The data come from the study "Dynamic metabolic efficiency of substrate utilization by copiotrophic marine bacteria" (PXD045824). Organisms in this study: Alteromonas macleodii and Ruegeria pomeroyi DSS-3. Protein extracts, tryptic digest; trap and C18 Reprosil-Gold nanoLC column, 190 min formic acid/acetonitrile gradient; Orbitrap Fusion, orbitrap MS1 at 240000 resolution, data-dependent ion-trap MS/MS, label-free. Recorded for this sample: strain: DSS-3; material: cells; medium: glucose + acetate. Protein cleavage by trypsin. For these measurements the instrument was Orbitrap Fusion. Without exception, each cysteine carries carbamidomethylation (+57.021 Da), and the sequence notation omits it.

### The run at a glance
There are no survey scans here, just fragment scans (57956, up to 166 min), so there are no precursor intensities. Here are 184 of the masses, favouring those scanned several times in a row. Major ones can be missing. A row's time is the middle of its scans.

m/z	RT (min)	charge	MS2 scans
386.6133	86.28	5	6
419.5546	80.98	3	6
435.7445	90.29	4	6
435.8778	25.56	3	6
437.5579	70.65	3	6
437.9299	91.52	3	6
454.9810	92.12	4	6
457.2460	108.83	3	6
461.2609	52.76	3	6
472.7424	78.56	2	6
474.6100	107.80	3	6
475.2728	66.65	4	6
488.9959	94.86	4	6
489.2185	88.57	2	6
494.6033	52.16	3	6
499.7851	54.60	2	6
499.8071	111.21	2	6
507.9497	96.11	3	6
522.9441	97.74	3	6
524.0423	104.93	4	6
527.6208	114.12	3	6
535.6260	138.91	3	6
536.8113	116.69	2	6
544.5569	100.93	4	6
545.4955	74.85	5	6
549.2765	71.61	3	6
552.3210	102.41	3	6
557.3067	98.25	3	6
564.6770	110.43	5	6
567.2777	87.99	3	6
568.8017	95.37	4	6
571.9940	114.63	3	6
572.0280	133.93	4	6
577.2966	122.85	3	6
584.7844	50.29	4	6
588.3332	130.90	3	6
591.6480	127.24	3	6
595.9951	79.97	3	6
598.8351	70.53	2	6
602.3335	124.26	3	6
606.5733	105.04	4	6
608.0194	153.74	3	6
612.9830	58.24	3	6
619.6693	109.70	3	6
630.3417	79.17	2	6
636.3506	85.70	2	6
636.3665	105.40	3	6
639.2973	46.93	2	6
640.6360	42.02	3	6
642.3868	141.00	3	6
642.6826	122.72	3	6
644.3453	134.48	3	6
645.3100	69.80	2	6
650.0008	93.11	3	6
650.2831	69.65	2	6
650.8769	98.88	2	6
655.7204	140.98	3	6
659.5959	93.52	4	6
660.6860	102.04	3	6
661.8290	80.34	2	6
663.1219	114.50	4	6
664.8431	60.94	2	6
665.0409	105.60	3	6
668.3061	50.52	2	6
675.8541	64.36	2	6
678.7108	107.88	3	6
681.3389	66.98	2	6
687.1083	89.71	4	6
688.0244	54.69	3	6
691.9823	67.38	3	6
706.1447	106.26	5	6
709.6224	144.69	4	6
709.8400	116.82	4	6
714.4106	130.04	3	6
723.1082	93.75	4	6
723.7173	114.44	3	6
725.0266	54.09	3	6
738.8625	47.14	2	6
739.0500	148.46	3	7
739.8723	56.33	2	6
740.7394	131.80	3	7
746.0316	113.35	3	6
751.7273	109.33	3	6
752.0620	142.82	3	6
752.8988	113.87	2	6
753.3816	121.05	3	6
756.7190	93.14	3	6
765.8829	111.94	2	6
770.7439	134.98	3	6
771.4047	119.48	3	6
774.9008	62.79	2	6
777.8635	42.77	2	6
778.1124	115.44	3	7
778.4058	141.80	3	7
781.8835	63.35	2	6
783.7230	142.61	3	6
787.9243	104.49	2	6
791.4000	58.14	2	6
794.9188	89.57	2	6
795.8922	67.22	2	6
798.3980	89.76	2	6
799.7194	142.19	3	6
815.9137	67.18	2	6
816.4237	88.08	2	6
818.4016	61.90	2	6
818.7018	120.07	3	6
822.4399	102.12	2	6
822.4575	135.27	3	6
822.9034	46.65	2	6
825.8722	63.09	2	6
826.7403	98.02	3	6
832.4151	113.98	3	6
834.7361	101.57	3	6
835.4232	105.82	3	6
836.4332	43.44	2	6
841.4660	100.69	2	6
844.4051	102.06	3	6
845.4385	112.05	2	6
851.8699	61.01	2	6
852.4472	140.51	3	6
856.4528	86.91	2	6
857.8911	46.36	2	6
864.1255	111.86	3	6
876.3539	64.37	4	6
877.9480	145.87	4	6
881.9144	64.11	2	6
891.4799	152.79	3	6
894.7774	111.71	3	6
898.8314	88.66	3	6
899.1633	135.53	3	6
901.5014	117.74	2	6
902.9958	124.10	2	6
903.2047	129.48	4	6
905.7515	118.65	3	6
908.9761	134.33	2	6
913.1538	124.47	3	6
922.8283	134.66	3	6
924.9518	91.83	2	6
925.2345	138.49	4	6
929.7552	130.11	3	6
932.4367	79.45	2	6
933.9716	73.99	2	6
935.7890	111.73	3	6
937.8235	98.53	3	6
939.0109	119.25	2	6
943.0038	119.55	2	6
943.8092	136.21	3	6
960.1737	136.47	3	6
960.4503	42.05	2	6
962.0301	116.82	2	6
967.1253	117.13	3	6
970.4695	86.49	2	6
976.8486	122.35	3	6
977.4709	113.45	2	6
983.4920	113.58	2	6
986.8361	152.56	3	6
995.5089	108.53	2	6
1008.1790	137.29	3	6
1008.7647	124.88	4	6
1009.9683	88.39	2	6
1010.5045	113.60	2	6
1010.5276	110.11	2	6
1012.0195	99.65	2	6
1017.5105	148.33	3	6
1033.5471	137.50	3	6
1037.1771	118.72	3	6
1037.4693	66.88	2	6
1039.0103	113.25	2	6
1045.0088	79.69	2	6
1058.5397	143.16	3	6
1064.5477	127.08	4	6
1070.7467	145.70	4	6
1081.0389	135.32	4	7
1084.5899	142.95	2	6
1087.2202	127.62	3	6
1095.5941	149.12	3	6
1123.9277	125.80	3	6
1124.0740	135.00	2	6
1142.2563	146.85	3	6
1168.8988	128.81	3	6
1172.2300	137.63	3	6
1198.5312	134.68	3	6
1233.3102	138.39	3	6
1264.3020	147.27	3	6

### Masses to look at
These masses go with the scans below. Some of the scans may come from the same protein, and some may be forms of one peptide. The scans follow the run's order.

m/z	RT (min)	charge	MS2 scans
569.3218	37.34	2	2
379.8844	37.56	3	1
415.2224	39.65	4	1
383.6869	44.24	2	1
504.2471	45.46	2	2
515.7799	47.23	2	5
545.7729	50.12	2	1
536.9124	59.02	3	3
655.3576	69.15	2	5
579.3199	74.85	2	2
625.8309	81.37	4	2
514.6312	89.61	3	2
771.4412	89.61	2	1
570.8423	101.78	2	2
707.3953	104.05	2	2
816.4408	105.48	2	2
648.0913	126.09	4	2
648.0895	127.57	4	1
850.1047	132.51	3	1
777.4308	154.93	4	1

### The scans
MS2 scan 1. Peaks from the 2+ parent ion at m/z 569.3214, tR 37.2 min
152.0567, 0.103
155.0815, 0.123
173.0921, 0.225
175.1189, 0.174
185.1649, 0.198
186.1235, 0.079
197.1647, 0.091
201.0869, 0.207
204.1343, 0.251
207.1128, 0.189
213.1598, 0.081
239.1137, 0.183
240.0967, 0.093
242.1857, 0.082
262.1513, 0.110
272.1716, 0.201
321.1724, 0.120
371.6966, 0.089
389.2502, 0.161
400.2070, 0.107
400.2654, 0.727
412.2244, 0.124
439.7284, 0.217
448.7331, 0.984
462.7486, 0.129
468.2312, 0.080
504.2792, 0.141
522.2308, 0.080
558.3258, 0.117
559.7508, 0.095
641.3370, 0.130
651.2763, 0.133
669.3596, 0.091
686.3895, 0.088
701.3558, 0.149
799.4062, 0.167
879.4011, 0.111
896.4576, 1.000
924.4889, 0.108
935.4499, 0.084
Sequences that fit:
1. KIPGTHDITR (prob. 0.99)
Peak identities: y8 (896.46), y8²⁺ (448.73), y8-H2O²⁺ (439.73), internal-TH (239.11), y1 (175.12), y7 (799.41), y3 (389.25), y4 (504.28), y5 (641.34), internal-PG (155.08), y5²⁺ (321.17), y7²⁺ (400.21), y6²⁺ (371.70), b2 (242.19)

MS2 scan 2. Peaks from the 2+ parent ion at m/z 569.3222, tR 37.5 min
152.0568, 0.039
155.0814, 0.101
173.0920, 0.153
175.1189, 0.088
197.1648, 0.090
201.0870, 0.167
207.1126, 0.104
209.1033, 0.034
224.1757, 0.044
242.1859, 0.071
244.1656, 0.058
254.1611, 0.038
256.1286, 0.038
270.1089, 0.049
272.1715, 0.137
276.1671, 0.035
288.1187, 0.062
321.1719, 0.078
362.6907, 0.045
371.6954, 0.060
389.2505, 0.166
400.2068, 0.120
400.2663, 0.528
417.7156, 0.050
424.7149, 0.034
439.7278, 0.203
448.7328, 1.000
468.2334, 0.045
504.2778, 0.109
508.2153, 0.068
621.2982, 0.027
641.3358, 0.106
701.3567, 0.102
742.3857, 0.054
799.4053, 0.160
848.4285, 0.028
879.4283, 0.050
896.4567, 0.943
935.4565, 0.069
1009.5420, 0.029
Same precursor as scan 1 and at about the same time. Shared peaks include that scan's y4, y5, y5²⁺, y6²⁺, y7, y7²⁺, y8 and y8²⁺.
Sequences that fit:
1. KIPGTHDITR (prob. 0.99)
Peak identities: y8²⁺ (448.73), y8 (896.46), y8-H2O²⁺ (439.73), y3 (389.25), y7 (799.41), y7²⁺ (400.21), y4 (504.28), y5 (641.34), internal-PG (155.08), y1 (175.12), y5²⁺ (321.17), b2 (242.19), internal-PGTHD (508.22), y6²⁺ (371.70), y6 (742.39), y8-NH3 (879.43), y6-H2O²⁺ (362.69), b2-H2O (224.18), internal-PGT (256.13), y2 (276.17), y9 (1009.54), internal-PGTHDI (621.30)
Probably co-isolated: AESFGEDPRK, charge 2, m/z 568.27; its peaks: b2 (201.09), b3 (288.12), y3 (400.27), y6 (701.36), y7 (848.43), y8 (935.46)

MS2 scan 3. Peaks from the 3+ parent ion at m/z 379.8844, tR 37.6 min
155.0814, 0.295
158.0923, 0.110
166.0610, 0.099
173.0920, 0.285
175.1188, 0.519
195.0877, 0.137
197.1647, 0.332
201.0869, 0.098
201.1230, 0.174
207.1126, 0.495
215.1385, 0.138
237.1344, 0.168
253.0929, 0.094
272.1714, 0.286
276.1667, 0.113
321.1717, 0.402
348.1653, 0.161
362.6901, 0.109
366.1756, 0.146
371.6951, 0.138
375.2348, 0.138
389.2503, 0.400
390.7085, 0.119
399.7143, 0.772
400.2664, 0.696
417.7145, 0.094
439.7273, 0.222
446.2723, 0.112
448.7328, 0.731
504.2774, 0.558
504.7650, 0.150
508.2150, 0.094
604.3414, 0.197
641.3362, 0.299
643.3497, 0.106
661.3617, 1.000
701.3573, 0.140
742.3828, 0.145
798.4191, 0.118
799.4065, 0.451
Same neutral mass as scan 2, in a different charge state and at about the same time. Recurring here: scan 2's y3, y4, y5, y5²⁺, y6, y6²⁺, y7 and y8²⁺.
Sequences that fit:
1. KIPGTHDITR (prob. 0.99)
Peak identities: y8²⁺ (448.73), y4 (504.28), y1 (175.12), y7 (799.41), y5²⁺ (321.17), y3 (389.25), y5 (641.34), y8-H2O²⁺ (439.73), internal-HDI (366.18), y6 (742.38), y6²⁺ (371.70), y2 (276.17), y1-NH3 (158.09), y6-H2O²⁺ (362.69), internal-PGTHD (508.22)
Probably co-isolated: IEVHGGTATVR, charge 3, m/z 380.54; its peaks: y3 (375.23), y4 (446.27), y6 (604.34), y7 (661.36), y8 (798.42)

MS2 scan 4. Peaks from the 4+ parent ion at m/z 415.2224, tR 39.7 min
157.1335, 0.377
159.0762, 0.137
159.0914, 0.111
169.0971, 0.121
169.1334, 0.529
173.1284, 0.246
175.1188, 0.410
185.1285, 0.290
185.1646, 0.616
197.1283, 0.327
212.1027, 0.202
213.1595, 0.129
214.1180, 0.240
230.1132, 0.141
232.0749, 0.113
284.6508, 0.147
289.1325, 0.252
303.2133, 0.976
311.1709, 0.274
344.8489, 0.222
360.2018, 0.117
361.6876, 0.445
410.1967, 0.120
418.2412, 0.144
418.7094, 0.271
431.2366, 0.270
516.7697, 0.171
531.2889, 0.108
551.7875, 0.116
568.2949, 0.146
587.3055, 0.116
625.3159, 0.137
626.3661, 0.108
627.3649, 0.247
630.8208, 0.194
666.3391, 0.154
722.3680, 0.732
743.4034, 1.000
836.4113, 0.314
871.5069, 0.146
Sequences that fit:
1. LAAAASAACKPIDDKR (prob. 0.99)
Peak identities: y6 (743.40), y2 (303.21), y1 (175.12), a2 (157.13), b2 (185.13), internal-AAA (214.12), internal-AAS-H2O (212.10), y11²⁺ (630.82), y12²⁺ (666.34), y7 (871.51), y3 (418.24), internal-AAS (230.11), y9²⁺ (551.79), y10²⁺ (587.31)
Probably co-isolated: VIPVNPGHAGQR, charge 3, m/z 415.57; its peaks: b2 (213.16), y3 (360.20), y4 (431.24), y5 (568.29), y6 (625.32), y7 (722.37), y8 (836.41)

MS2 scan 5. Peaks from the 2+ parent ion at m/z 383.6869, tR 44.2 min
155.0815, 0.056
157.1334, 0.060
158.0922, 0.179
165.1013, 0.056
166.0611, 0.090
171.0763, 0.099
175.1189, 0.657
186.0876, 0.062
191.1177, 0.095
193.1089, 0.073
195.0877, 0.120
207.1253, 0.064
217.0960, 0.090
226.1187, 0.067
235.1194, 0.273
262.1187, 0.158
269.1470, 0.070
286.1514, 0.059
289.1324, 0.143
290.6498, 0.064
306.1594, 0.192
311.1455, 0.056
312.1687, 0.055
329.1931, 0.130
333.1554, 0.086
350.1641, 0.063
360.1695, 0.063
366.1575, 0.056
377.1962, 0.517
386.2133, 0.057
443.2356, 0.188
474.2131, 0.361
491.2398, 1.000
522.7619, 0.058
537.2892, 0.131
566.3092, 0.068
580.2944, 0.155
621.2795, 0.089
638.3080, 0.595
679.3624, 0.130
Sequences that fit:
1. GAFNAMR (prob. 0.99)
Peak identities: y4 (491.24), y1 (175.12), y5 (638.31), y3 (377.20), y4-NH3 (474.21), y2 (306.16), y1-NH3 (158.09), internal-FN (262.12), y2-NH3 (289.13), y5-NH3 (621.28), internal-AFN (333.16), y3-NH3 (360.17), internal-NA (186.09), y5-NH3²⁺ (311.15)
Probably co-isolated: ESTGHGSPLPHMVHGGPGR, charge 5, m/z 382.79; its peaks: y3 (329.19), y4 (386.21), y5 (443.24), y6 (580.29), y7 (679.36)

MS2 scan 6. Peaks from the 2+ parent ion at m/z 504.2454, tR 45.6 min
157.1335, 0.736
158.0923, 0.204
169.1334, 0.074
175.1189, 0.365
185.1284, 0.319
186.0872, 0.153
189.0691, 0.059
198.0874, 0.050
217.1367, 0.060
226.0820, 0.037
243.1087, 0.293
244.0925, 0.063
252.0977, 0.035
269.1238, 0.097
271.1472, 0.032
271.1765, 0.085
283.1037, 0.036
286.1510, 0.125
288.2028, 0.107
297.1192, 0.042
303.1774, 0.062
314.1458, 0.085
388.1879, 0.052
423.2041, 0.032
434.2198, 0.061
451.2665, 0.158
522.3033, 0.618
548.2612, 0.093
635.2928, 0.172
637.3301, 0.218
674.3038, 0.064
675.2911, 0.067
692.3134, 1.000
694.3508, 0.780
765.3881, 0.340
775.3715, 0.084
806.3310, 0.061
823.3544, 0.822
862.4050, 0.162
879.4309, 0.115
Sequences that fit:
1. GANAGDAYLR (prob. 0.90)
Peak identities: y6 (694.35), y4 (522.30), y1 (175.12), y7 (765.39), b3 (243.11), y5 (637.33), y1-NH3 (158.09), y8-NH3 (862.41), y3 (451.27), internal-AN (186.09), a4 (286.15), y8 (879.43), y2 (288.20), y2-NH3 (271.18), b4 (314.15), internal-AGD (244.09), b4-NH3 (297.12), b3-NH3 (226.08)
Probably co-isolated: ALMGSNMQR, charge 2, m/z 504.24; its peaks: b2 (185.13), y2 (303.18), y3 (434.22), y4 (548.26), y5 (635.29), y6 (692.31), y7 (823.35)

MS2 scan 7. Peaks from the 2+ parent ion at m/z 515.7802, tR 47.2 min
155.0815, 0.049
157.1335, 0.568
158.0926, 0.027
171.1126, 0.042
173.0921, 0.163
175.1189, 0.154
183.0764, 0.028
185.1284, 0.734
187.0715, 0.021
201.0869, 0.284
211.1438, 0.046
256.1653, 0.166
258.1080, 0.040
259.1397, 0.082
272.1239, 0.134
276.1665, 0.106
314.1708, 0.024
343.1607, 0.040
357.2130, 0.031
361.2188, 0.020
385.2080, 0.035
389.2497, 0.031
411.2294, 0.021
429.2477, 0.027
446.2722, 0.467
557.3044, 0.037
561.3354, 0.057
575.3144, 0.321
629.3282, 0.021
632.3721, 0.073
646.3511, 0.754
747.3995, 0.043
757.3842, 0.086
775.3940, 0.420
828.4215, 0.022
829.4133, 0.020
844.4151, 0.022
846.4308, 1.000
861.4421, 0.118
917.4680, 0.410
Sequences that fit:
1. LAAEAEGITR (prob. 0.99)
Peak identities: y8 (846.43), y6 (646.35), b2 (185.13), a2 (157.13), y4 (446.27), y7 (775.39), y9 (917.47), y5 (575.31), internal-AE (201.09), b3 (256.17), internal-AE-CO (173.09), y1 (175.12), internal-AAE (272.12), y2 (276.17), y7-H2O (757.38), y2-NH3 (259.14), internal-GI (171.11), internal-AEG (258.11), internal-AAEA (343.16), y5-H2O (557.30), b4 (385.21), y3 (389.25), a4 (357.21), internal-AE-H2O (183.08), y1-NH3 (158.09), y4-NH3 (429.25), y8-H2O (828.42), internal-EG (187.07), y6-NH3 (629.33)

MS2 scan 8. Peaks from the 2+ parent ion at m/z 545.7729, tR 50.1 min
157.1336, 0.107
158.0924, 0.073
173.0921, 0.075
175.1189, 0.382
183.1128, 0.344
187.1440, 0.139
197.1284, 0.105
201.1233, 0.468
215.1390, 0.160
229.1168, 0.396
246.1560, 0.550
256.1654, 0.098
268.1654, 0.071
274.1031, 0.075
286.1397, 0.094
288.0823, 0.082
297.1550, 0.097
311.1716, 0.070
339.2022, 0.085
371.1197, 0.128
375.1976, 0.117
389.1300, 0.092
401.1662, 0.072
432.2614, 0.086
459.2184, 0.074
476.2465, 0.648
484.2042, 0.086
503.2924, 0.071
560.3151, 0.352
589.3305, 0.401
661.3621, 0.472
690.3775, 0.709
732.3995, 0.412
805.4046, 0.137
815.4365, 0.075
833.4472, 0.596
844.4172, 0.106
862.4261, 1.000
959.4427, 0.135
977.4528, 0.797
Sequences that fit:
1. LDGDTITEAR (prob. 0.99)
Peak identities: y8 (862.43), y9 (977.45), y6 (690.38), y4 (476.25), y2 (246.16), a2 (201.12), y5 (589.33), b2 (229.12), y1 (175.12), internal-TI (215.14), internal-TI-CO (187.14), y7 (805.40), y9-H2O (959.44), y3 (375.20), y8-H2O (844.42), internal-TI-H2O (197.13), b3 (286.14), internal-DGDT (389.13), b5-H2O (484.20), internal-DGD (288.08), internal-GDT (274.10), y4-NH3 (459.22), y1-NH3 (158.09), b4 (401.17)
Probably co-isolated: AAITATGAGSIR, charge 2, m/z 544.81; its peaks: b3 (256.17), y5 (503.29), y6 (560.32), y7 (661.36), y8 (732.40), y9 (833.45)

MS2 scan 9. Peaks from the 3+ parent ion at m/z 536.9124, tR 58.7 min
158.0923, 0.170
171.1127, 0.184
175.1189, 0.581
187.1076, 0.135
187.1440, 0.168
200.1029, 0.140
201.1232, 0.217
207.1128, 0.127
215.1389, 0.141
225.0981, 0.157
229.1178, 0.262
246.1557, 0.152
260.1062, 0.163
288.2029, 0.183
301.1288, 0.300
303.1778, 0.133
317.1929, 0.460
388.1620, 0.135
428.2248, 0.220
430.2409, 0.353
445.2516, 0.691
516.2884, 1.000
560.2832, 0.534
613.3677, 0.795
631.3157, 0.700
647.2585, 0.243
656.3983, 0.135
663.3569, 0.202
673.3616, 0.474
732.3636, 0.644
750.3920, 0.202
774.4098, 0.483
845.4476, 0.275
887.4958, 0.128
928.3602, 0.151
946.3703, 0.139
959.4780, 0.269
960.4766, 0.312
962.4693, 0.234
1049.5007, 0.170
Sequences that fit:
1. MQYHSPDSFAQAAR (prob. 0.99)
Peak identities: y5 (516.29), y4 (445.25), y1 (175.12), y3 (317.19), b5 (647.26), y9 (962.47), y4-NH3 (428.22), y6 (663.36), y7 (750.39), y1-NH3 (158.09), y10 (1049.50), b2 (260.11), y2 (246.16), b8-H2O (928.36), b8 (946.37), internal-YHS (388.16)

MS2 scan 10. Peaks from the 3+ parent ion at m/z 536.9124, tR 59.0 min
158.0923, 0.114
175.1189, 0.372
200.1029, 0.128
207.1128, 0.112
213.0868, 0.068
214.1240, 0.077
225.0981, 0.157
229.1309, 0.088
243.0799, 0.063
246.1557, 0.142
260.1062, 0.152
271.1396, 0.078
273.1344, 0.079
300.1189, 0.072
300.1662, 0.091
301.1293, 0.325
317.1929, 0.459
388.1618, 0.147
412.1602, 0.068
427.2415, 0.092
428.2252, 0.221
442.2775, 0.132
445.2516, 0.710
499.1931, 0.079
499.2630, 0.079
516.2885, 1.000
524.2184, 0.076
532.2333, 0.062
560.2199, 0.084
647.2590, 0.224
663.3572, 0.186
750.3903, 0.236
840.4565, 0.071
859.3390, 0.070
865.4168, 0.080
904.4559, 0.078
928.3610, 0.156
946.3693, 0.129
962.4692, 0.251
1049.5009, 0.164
Same precursor as scan 9 and at about the same time. Recurring here: scan 9's y2, y3, y4, y5, y6, y7, y9 and y10.
Sequences that fit:
1. MQYHSPDSFAQAAR (prob. 0.99)
Peak identities: y5 (516.29), y4 (445.25), y3 (317.19), y1 (175.12), internal-YH (301.13), y9 (962.47), y7 (750.39), b5 (647.26), y4-NH3 (428.23), y6 (663.36), y10 (1049.50), internal-HS (225.10), b8-H2O (928.36), b2 (260.11), internal-YHS (388.16), y2 (246.16), b8 (946.37), internal-AQ (200.10), y1-NH3 (158.09), y4-H2O (427.24), y3-NH3 (300.17), y2-NH3 (229.13), y8 (865.42), internal-YH-CO (273.13), y5-NH3 (499.26), internal-AQA (271.14), internal-SPD (300.12), b7 (859.34), internal-PD (213.09), b2-NH3 (243.08)

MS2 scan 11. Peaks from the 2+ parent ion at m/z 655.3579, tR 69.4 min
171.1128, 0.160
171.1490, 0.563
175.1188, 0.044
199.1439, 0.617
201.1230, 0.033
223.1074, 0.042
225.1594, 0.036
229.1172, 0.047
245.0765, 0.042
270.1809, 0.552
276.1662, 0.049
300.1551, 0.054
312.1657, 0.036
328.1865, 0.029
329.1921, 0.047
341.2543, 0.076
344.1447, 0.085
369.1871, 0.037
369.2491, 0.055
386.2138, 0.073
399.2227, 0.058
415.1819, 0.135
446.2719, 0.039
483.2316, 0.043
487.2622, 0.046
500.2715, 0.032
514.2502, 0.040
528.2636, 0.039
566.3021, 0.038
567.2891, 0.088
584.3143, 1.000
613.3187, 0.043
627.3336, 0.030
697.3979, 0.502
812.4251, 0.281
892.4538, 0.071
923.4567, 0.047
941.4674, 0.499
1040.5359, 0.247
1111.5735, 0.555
Sequences that fit:
1. VVAVEDIPTGPGR (prob. 0.99)
Peak identities: y6 (584.31), b2 (199.14), a2 (171.15), y11 (1111.57), b3 (270.18), y7 (697.40), y9 (941.47), y8 (812.43), y10 (1040.54), internal-VA (171.11), internal-AVED (415.18), y6-NH3 (567.29), internal-VED (344.14), a4 (341.25), y4 (386.21), internal-VAVE (399.22), b4 (369.25), internal-AVE (300.16), y3 (329.19), y9-H2O (923.46), internal-VE (229.12), y5 (487.26), y1 (175.12), b6 (613.32), internal-ED (245.08), y6-H2O (566.30), y4-NH3 (369.19), y3-NH3 (312.17), internal-VE-CO (201.12)

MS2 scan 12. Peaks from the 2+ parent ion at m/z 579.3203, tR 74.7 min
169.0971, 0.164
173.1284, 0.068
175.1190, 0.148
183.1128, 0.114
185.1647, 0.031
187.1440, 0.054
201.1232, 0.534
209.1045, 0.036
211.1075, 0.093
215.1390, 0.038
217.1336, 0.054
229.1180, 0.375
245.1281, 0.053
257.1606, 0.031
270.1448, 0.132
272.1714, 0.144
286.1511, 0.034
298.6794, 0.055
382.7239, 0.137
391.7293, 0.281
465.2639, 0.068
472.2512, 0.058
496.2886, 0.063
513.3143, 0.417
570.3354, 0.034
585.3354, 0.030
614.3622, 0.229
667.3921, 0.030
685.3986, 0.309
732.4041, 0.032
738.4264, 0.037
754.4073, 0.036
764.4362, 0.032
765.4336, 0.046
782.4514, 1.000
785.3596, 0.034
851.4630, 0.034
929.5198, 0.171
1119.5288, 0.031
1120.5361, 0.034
Sequences that fit:
1. EVFPATPLQR (prob. 0.99)
Peak identities: y7 (782.45), a2 (201.12), y4 (513.31), b2 (229.12), y6 (685.40), y7²⁺ (391.73), y5 (614.36), y8 (929.52), internal-PA (169.10), y1 (175.12), y7-H2O²⁺ (382.72), internal-PAT (270.14), b2-H2O (211.11), y8²⁺ (465.26), y4-NH3 (496.29), y5-H2O²⁺ (298.68), internal-FP-CO (217.13), internal-FP (245.13), y2-NH3 (286.15), y7-H2O (764.44), y6-H2O (667.39)

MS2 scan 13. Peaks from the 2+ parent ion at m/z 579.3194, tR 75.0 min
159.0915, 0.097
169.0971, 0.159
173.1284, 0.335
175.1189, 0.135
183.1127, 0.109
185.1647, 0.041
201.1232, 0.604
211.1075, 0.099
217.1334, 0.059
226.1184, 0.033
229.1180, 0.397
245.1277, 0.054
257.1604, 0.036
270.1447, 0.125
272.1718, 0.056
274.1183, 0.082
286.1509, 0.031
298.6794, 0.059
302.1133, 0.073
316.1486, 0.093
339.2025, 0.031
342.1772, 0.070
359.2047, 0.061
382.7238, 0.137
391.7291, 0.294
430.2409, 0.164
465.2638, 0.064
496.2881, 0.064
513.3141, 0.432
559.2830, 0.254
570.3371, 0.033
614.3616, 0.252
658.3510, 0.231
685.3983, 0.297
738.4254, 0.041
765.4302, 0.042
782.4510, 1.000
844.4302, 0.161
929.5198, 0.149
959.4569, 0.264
The same precursor as scan 12 and at about the same time. Recurring here: scan 12's y1, y4, y5, y6, y7, y7²⁺, y8 and y8²⁺.
Sequences that fit:
1. EVFPATPLQR (prob. 0.99)
Peak identities: y7 (782.45), a2 (201.12), y4 (513.31), b2 (229.12), y6 (685.40), y7²⁺ (391.73), y5 (614.36), internal-PA (169.10), y8 (929.52), y7-H2O²⁺ (382.72), y1 (175.12), internal-PAT (270.14), b2-H2O (211.11), y8²⁺ (465.26), y4-NH3 (496.29), y5-H2O²⁺ (298.68), internal-FP-CO (217.13), internal-FP (245.13), y7-NH3 (765.43), y2-NH3 (286.15), internal-PLQ (339.20)
Probably co-isolated: SIDWVEAPSR, charge 2, m/z 580.29; its peaks: b3 (316.15), y3 (359.20), y4 (430.24), y5 (559.28), y6 (658.35), y7 (844.43), y8 (959.46)

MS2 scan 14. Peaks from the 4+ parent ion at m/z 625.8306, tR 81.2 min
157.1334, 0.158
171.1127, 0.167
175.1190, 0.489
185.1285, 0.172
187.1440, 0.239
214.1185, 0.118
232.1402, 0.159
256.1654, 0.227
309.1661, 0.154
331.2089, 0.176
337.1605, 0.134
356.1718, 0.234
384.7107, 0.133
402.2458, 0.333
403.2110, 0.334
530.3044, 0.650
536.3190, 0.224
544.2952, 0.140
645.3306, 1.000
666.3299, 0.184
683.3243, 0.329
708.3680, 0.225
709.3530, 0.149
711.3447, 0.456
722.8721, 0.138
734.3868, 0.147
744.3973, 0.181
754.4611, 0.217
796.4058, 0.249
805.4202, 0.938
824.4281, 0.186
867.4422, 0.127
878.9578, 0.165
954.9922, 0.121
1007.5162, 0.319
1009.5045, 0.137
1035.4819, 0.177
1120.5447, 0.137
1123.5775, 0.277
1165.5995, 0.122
Sequences that fit:
1. AALAAGHPVKLDHVDNFVDGAAVGR (prob. 0.90)
Peak identities: y7 (645.33), b16²⁺ (805.42), y6 (530.30), y1 (175.12), y4 (402.25), b3 (256.17), y8 (744.40), y3 (331.21), internal-AL (185.13), internal-AV (171.11), b17²⁺ (878.96), y2 (232.14), internal-AL-CO (157.13), y11 (1120.54), internal-AAGH (337.16), y18²⁺ (954.99)
Probably co-isolated: AFHVGGNIATTPGDVVYR, charge 3, m/z 625.32; its peaks: b3 (356.17), y4 (536.32), b7 (683.32), y6 (708.37), b8 (796.41), b9 (867.44), y9 (1007.52)

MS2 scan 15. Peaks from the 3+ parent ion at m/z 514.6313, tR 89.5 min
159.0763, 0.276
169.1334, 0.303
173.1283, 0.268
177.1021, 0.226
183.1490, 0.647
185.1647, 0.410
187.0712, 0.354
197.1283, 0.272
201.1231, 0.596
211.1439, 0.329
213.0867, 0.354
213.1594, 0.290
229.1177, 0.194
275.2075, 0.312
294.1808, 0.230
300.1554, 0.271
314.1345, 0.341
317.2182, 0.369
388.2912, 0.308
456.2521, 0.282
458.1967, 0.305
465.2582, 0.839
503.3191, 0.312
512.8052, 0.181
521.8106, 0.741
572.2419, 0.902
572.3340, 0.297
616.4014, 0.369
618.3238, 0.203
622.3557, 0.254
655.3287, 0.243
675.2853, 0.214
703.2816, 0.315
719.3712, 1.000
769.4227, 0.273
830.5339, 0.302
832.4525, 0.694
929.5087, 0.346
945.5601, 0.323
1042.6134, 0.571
Sequences that fit:
1. ADIVTPDTLIDIKK (prob. 0.99)
Peak identities: y9²⁺ (521.81), y9 (1042.61), y5 (616.40), b2 (187.07), internal-TPD (314.13), y8 (945.56), y4 (503.32), y2 (275.21), y3 (388.29), y7 (830.53), y10²⁺ (572.33), a2 (159.08), b3 (300.16), internal-PDTLID (655.33), y9-H2O²⁺ (512.81)
Probably co-isolated: RADDNMAFSGLAFK, charge 3, m/z 514.92; its peaks: y2 (294.18), b4 (458.20), b5 (572.24), y6 (622.36), b6 (703.28), y7 (769.42)

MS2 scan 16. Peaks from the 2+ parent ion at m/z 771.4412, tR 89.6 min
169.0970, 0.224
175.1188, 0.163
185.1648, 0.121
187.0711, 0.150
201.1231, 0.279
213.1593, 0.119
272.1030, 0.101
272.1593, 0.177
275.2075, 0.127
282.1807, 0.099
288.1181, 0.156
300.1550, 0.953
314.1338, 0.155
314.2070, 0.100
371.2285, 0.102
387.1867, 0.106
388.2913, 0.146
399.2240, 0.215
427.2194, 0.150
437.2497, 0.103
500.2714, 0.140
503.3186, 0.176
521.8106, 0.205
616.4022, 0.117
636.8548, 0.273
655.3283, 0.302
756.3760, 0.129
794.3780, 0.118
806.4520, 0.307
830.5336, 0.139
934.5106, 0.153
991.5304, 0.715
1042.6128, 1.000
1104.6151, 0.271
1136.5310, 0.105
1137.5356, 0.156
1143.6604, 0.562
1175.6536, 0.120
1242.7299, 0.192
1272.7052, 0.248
The same neutral mass as scan 15, in a different charge state and at about the same time. Shared peaks include that scan's b3, y2, y3, y4, y5, y7, y9 and y9²⁺.
Sequences that fit:
1. ADIVTPDTLIDIKK (prob. 0.99)
Peak identities: y9 (1042.61), b3 (300.16), y10 (1143.66), internal-PDTLID (655.33), internal-VT (201.12), b4 (399.22), y9²⁺ (521.81), y11 (1242.73), a3 (272.16), y4 (503.32), internal-TPD (314.13), b2 (187.07), internal-PDTL (427.22), y3 (388.29), b5 (500.27), y7 (830.53), y2 (275.21), internal-IV-CO (185.16), internal-IV (213.16), y5 (616.40), a4 (371.23), internal-IVT (314.21)
Probably co-isolated: AAEPALGQGFITAAAR, charge 2, m/z 772.41; its peaks: y1 (175.12), y8 (806.45), y9 (934.51), y10 (991.53), y11 (1104.62), y12 (1175.65), y13 (1272.71)

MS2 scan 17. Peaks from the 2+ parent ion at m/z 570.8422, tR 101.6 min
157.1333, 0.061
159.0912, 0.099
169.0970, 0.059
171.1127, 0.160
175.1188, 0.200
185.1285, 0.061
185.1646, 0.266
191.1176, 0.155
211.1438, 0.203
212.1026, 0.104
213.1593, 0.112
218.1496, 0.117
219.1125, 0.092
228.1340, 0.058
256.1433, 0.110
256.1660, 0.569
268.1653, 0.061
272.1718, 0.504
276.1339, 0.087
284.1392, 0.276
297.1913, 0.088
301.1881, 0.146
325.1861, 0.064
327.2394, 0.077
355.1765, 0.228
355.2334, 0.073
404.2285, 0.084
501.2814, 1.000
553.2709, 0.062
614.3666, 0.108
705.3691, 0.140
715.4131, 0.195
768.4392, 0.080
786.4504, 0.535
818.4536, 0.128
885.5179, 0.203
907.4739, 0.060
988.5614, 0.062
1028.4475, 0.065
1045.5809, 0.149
Sequences that fit:
1. AALVATLPWAK (prob. 0.99)
Peak identities: y4 (501.28), b3 (256.17), y7 (786.45), internal-PW (284.14), internal-LV-CO (185.16), internal-PWA (355.18), y8 (885.52), internal-LP (211.14), y6 (715.41), internal-VA (171.11), y2 (218.15), internal-LV (213.16), internal-PW-CO (256.14), y5 (614.37), imm(W) (159.09), y3 (404.23), y7-H2O (768.44), a4 (327.24), b4 (355.23), internal-AL-CO (157.13), internal-AL (185.13)

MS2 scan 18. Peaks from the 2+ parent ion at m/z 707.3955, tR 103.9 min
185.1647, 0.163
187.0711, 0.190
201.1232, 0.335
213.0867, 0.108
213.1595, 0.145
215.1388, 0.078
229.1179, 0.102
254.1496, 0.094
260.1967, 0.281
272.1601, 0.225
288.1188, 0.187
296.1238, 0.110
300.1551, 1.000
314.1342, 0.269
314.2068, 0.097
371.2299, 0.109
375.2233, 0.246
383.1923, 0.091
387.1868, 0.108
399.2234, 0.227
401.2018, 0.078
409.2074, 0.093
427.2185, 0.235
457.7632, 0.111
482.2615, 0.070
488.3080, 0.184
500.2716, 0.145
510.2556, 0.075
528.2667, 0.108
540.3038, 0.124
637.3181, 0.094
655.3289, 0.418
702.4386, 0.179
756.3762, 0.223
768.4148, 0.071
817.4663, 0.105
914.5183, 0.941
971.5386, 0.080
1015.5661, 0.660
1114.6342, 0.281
Compared with scan 16, the neutral mass is about 128.09 Da lighter. The peaks in common include that scan's b2, b3, b4 and b5. Moved by the same mass: scan 16's y3 to 260.20 (y2 here), y4 to 375.22 (y3 here), y5 to 488.31 (y4 here), y7 to 702.44 (y6 here), y9 to 914.52 (y8 here).
Sequences that fit:
1. ADIVTPDTLIDIK (prob. 0.99)
Peak identities: b3 (300.16), y8 (914.52), y9 (1015.57), internal-PDTLID (655.33), internal-VT (201.12), y10 (1114.63), y2 (260.20), internal-TPD (314.13), y3 (375.22), internal-PDTL (427.22), b4 (399.22), a3 (272.16), b2 (187.07), y4 (488.31), y6 (702.44), internal-IV-CO (185.16), b5 (500.27), internal-IV (213.16), internal-PDTLI (540.30), y8²⁺ (457.76), internal-TPD-H2O (296.12), a4 (371.23), internal-PD (213.09), y7 (817.47), internal-DI (229.12), internal-IVT (314.21), internal-TL (215.14), b5-H2O (482.26)

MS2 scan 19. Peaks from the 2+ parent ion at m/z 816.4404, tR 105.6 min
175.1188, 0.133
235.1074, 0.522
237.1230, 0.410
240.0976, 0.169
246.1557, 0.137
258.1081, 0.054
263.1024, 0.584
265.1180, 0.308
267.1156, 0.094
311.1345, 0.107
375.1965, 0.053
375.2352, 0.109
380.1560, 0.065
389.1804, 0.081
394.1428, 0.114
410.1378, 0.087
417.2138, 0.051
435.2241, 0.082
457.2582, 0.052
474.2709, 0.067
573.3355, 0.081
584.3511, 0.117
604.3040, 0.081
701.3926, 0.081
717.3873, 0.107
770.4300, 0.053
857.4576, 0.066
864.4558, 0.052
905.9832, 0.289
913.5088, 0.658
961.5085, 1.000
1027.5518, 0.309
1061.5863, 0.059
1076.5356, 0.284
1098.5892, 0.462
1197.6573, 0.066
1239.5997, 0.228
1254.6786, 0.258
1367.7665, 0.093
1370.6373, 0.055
Sequences that fit:
1. TYLGVANPVLNDLSR (prob. 0.99)
Peak identities: y8 (913.51), y10 (1098.59), a2 (237.12), y9 (1027.55), b2 (265.12), y12 (1254.68), y1 (175.12), y3 (375.24), y6 (717.39), y13 (1367.77), b4 (435.22), y5 (604.30), y11 (1197.66), y8²⁺ (457.26), b4-H2O (417.21)
Probably co-isolated: DFMYDPYQVVEAR, charge 2, m/z 816.87; its peaks: y2 (246.16), b2 (263.10), y3 (375.20), b3 (394.14), y5 (573.34), y6 (701.39), y7 (864.46), y8 (961.51), y9 (1076.54), y10 (1239.60), y11 (1370.64)

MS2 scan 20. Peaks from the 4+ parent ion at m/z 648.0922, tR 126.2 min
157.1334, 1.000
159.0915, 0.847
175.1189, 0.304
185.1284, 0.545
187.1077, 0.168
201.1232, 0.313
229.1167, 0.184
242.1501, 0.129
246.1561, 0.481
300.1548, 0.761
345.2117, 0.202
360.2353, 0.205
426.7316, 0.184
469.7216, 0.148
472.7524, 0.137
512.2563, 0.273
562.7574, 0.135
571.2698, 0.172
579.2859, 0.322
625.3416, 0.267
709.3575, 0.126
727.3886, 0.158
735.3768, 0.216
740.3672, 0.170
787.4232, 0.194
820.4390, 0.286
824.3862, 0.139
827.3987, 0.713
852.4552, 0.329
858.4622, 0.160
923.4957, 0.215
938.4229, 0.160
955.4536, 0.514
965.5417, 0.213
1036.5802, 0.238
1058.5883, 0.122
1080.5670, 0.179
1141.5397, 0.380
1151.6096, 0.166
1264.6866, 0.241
Sequences that fit:
1. ALDLPDRLALADALWQSDIHEAR (prob. 0.98)
Peak identities: a2 (157.13), imm(W) (159.09), b3 (300.15), y7 (827.40), b2 (185.13), y8 (955.45), y2 (246.16), y9 (1141.54), internal-LD-CO (201.12), y1 (175.12), y4 (512.26), y5 (625.34), b12 (1264.69), b9 (965.54), internal-LD (229.12), y9²⁺ (571.27), y6 (740.37), y8-NH3 (938.42), y8-NH3²⁺ (469.72), y9-NH3²⁺ (562.76)

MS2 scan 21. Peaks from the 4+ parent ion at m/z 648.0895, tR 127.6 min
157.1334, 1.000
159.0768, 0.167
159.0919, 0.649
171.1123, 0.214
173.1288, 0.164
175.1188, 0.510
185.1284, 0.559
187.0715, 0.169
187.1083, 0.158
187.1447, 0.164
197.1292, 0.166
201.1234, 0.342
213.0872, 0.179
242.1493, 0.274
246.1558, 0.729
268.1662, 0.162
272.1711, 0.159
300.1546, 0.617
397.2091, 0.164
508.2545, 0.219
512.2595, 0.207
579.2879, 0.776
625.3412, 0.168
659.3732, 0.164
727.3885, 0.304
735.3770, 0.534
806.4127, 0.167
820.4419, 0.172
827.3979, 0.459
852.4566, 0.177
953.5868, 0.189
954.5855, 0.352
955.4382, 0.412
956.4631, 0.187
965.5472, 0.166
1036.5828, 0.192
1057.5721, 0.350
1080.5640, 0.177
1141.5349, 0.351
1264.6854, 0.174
The same precursor as scan 20. Shared peaks include that scan's b9, b12, y1, y2, y4, y5, y7 and y9.
Sequences that fit:
1. ALDLPDRLALADALWQSDIHEAR (prob. 0.90)
Peak identities: a2 (157.13), y2 (246.16), imm(W) (159.09), b3 (300.15), b2 (185.13), y1 (175.12), y7 (827.40), y9 (1141.53), y4 (512.26), internal-PD (213.09), b12 (1264.69), internal-AD (187.07), y5 (625.34), internal-AD-CO (159.08), b9 (965.55)

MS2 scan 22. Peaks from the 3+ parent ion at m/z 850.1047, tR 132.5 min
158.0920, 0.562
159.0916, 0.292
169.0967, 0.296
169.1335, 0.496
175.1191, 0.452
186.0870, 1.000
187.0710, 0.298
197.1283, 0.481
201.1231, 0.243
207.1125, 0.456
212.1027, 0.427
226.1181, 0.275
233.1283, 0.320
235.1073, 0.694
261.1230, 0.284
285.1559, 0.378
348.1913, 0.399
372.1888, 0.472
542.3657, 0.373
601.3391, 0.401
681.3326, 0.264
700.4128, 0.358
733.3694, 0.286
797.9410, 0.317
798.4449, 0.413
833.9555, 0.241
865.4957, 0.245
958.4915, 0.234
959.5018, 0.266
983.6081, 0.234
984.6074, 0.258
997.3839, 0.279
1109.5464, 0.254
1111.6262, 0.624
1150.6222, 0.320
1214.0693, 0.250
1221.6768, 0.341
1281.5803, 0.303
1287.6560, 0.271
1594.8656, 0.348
Sequences that fit: not identified

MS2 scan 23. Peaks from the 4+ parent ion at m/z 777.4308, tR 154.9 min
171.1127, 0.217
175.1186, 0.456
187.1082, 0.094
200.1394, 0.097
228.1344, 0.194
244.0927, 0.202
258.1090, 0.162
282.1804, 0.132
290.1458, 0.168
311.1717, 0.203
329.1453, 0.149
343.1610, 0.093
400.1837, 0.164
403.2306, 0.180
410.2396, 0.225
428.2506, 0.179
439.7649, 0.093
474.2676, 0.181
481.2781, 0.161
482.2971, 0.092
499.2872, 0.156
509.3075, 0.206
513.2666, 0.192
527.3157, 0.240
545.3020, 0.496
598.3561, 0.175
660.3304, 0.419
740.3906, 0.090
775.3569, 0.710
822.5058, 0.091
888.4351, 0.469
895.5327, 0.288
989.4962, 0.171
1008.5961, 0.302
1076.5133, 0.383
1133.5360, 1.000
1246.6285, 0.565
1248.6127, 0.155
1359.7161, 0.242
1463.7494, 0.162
Sequences that fit:
1. VSLGAVAPTVLLVQDAAAAIIGSTLDDAALDR (prob. 0.99)
Peak identities: y11 (1133.54), y7 (775.36), y12 (1246.63), y5 (545.30), y8 (888.44), y1 (175.12), y6 (660.33), y10 (1076.51), b11 (1008.60), b10 (895.53), y13 (1359.72), b6 (527.32), b5-H2O (410.24), internal-LG (171.11), b6-H2O (509.31), internal-QD (244.09), internal-VQ (228.13), y4 (474.27), y3 (403.23), b5 (428.25), b7 (598.36), y9 (989.50), y2 (290.15), internal-DAA (258.11), internal-DAAA (329.15), b3-H2O (282.18), internal-VQ-CO (200.14), b2 (187.11), internal-VQD (343.16)

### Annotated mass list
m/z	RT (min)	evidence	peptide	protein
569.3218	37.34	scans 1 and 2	KIPGTHDITR	Xanthine dehydrogenase family protein, medium subunit (Q5LKG9)
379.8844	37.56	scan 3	KIPGTHDITR	Xanthine dehydrogenase family protein, medium subunit (Q5LKG9)
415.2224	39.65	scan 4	LAAAASAACKPIDDKR	Xanthine dehydrogenase family protein, medium subunit (Q5LKG9)
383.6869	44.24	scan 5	GAFNAMR	ilvA
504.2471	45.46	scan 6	GANAGDAYLR	Xanthine dehydrogenase family protein, medium subunit (Q5LKG9)
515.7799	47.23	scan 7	LAAEAEGITR	Xanthine dehydrogenase family protein, medium subunit (Q5LKG9)
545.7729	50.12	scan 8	LDGDTITEAR	Xanthine dehydrogenase family protein, medium subunit (Q5LKG9)
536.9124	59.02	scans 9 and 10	MQYHSPDSFAQAAR	Xanthine dehydrogenase family protein, medium subunit (Q5LKG9)
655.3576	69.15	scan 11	VVAVEDIPTGPGR	Xanthine dehydrogenase family protein, medium subunit (Q5LKG9)
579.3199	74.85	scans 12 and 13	EVFPATPLQR	ilvA
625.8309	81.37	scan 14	AALAAGHPVKLDHVDNFVDGAAVGR	ilvA
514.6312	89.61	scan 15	ADIVTPDTLIDIKK	Xanthine dehydrogenase family protein, medium subunit (Q5LKG9)
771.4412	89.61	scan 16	ADIVTPDTLIDIKK	Xanthine dehydrogenase family protein, medium subunit (Q5LKG9)
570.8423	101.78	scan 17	AALVATLPWAK	DNA alkylation repair enzyme (Q5LPQ0)
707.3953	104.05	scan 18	ADIVTPDTLIDIK	Xanthine dehydrogenase family protein, medium subunit (Q5LKG9)
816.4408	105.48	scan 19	TYLGVANPVLNDLSR	DNA alkylation repair enzyme (Q5LPQ0)
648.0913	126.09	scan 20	ALDLPDRLALADALWQSDIHEAR	DNA alkylation repair enzyme (Q5LPQ0)
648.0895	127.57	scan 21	ALDLPDRLALADALWQSDIHEAR	DNA alkylation repair enzyme (Q5LPQ0)
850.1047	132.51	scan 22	unknown	-
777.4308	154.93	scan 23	VSLGAVAPTVLLVQDAAAAIIGSTLDDAALDR	Xanthine dehydrogenase family protein, medium subunit (Q5LKG9)

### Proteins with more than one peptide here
- Scans 1, 2, 3, 4, 6, 7, 8, 9, 10, 11, 15, 16, 18 and 23: 10 peptides of Xanthine dehydrogenase family protein, medium subunit (SPOA0412, Q5LKG9). These scans cover residues 1-24, 38-60, 142-154, 172-181 and 201-258 of its 293 residues.
- Scans 5, 12, 13 and 14: 3 peptides of L-threonine dehydratase (ilvA, Q5LWG1). These scans cover residues 17-26, 55-61 and 210-234 of its 408 residues.
- Scans 17, 19, 20 and 21: 3 peptides of DNA alkylation repair enzyme (SPO2798, Q5LPQ0). These scans cover residues 30-44, 49-71 and 141-151 of its 228 residues.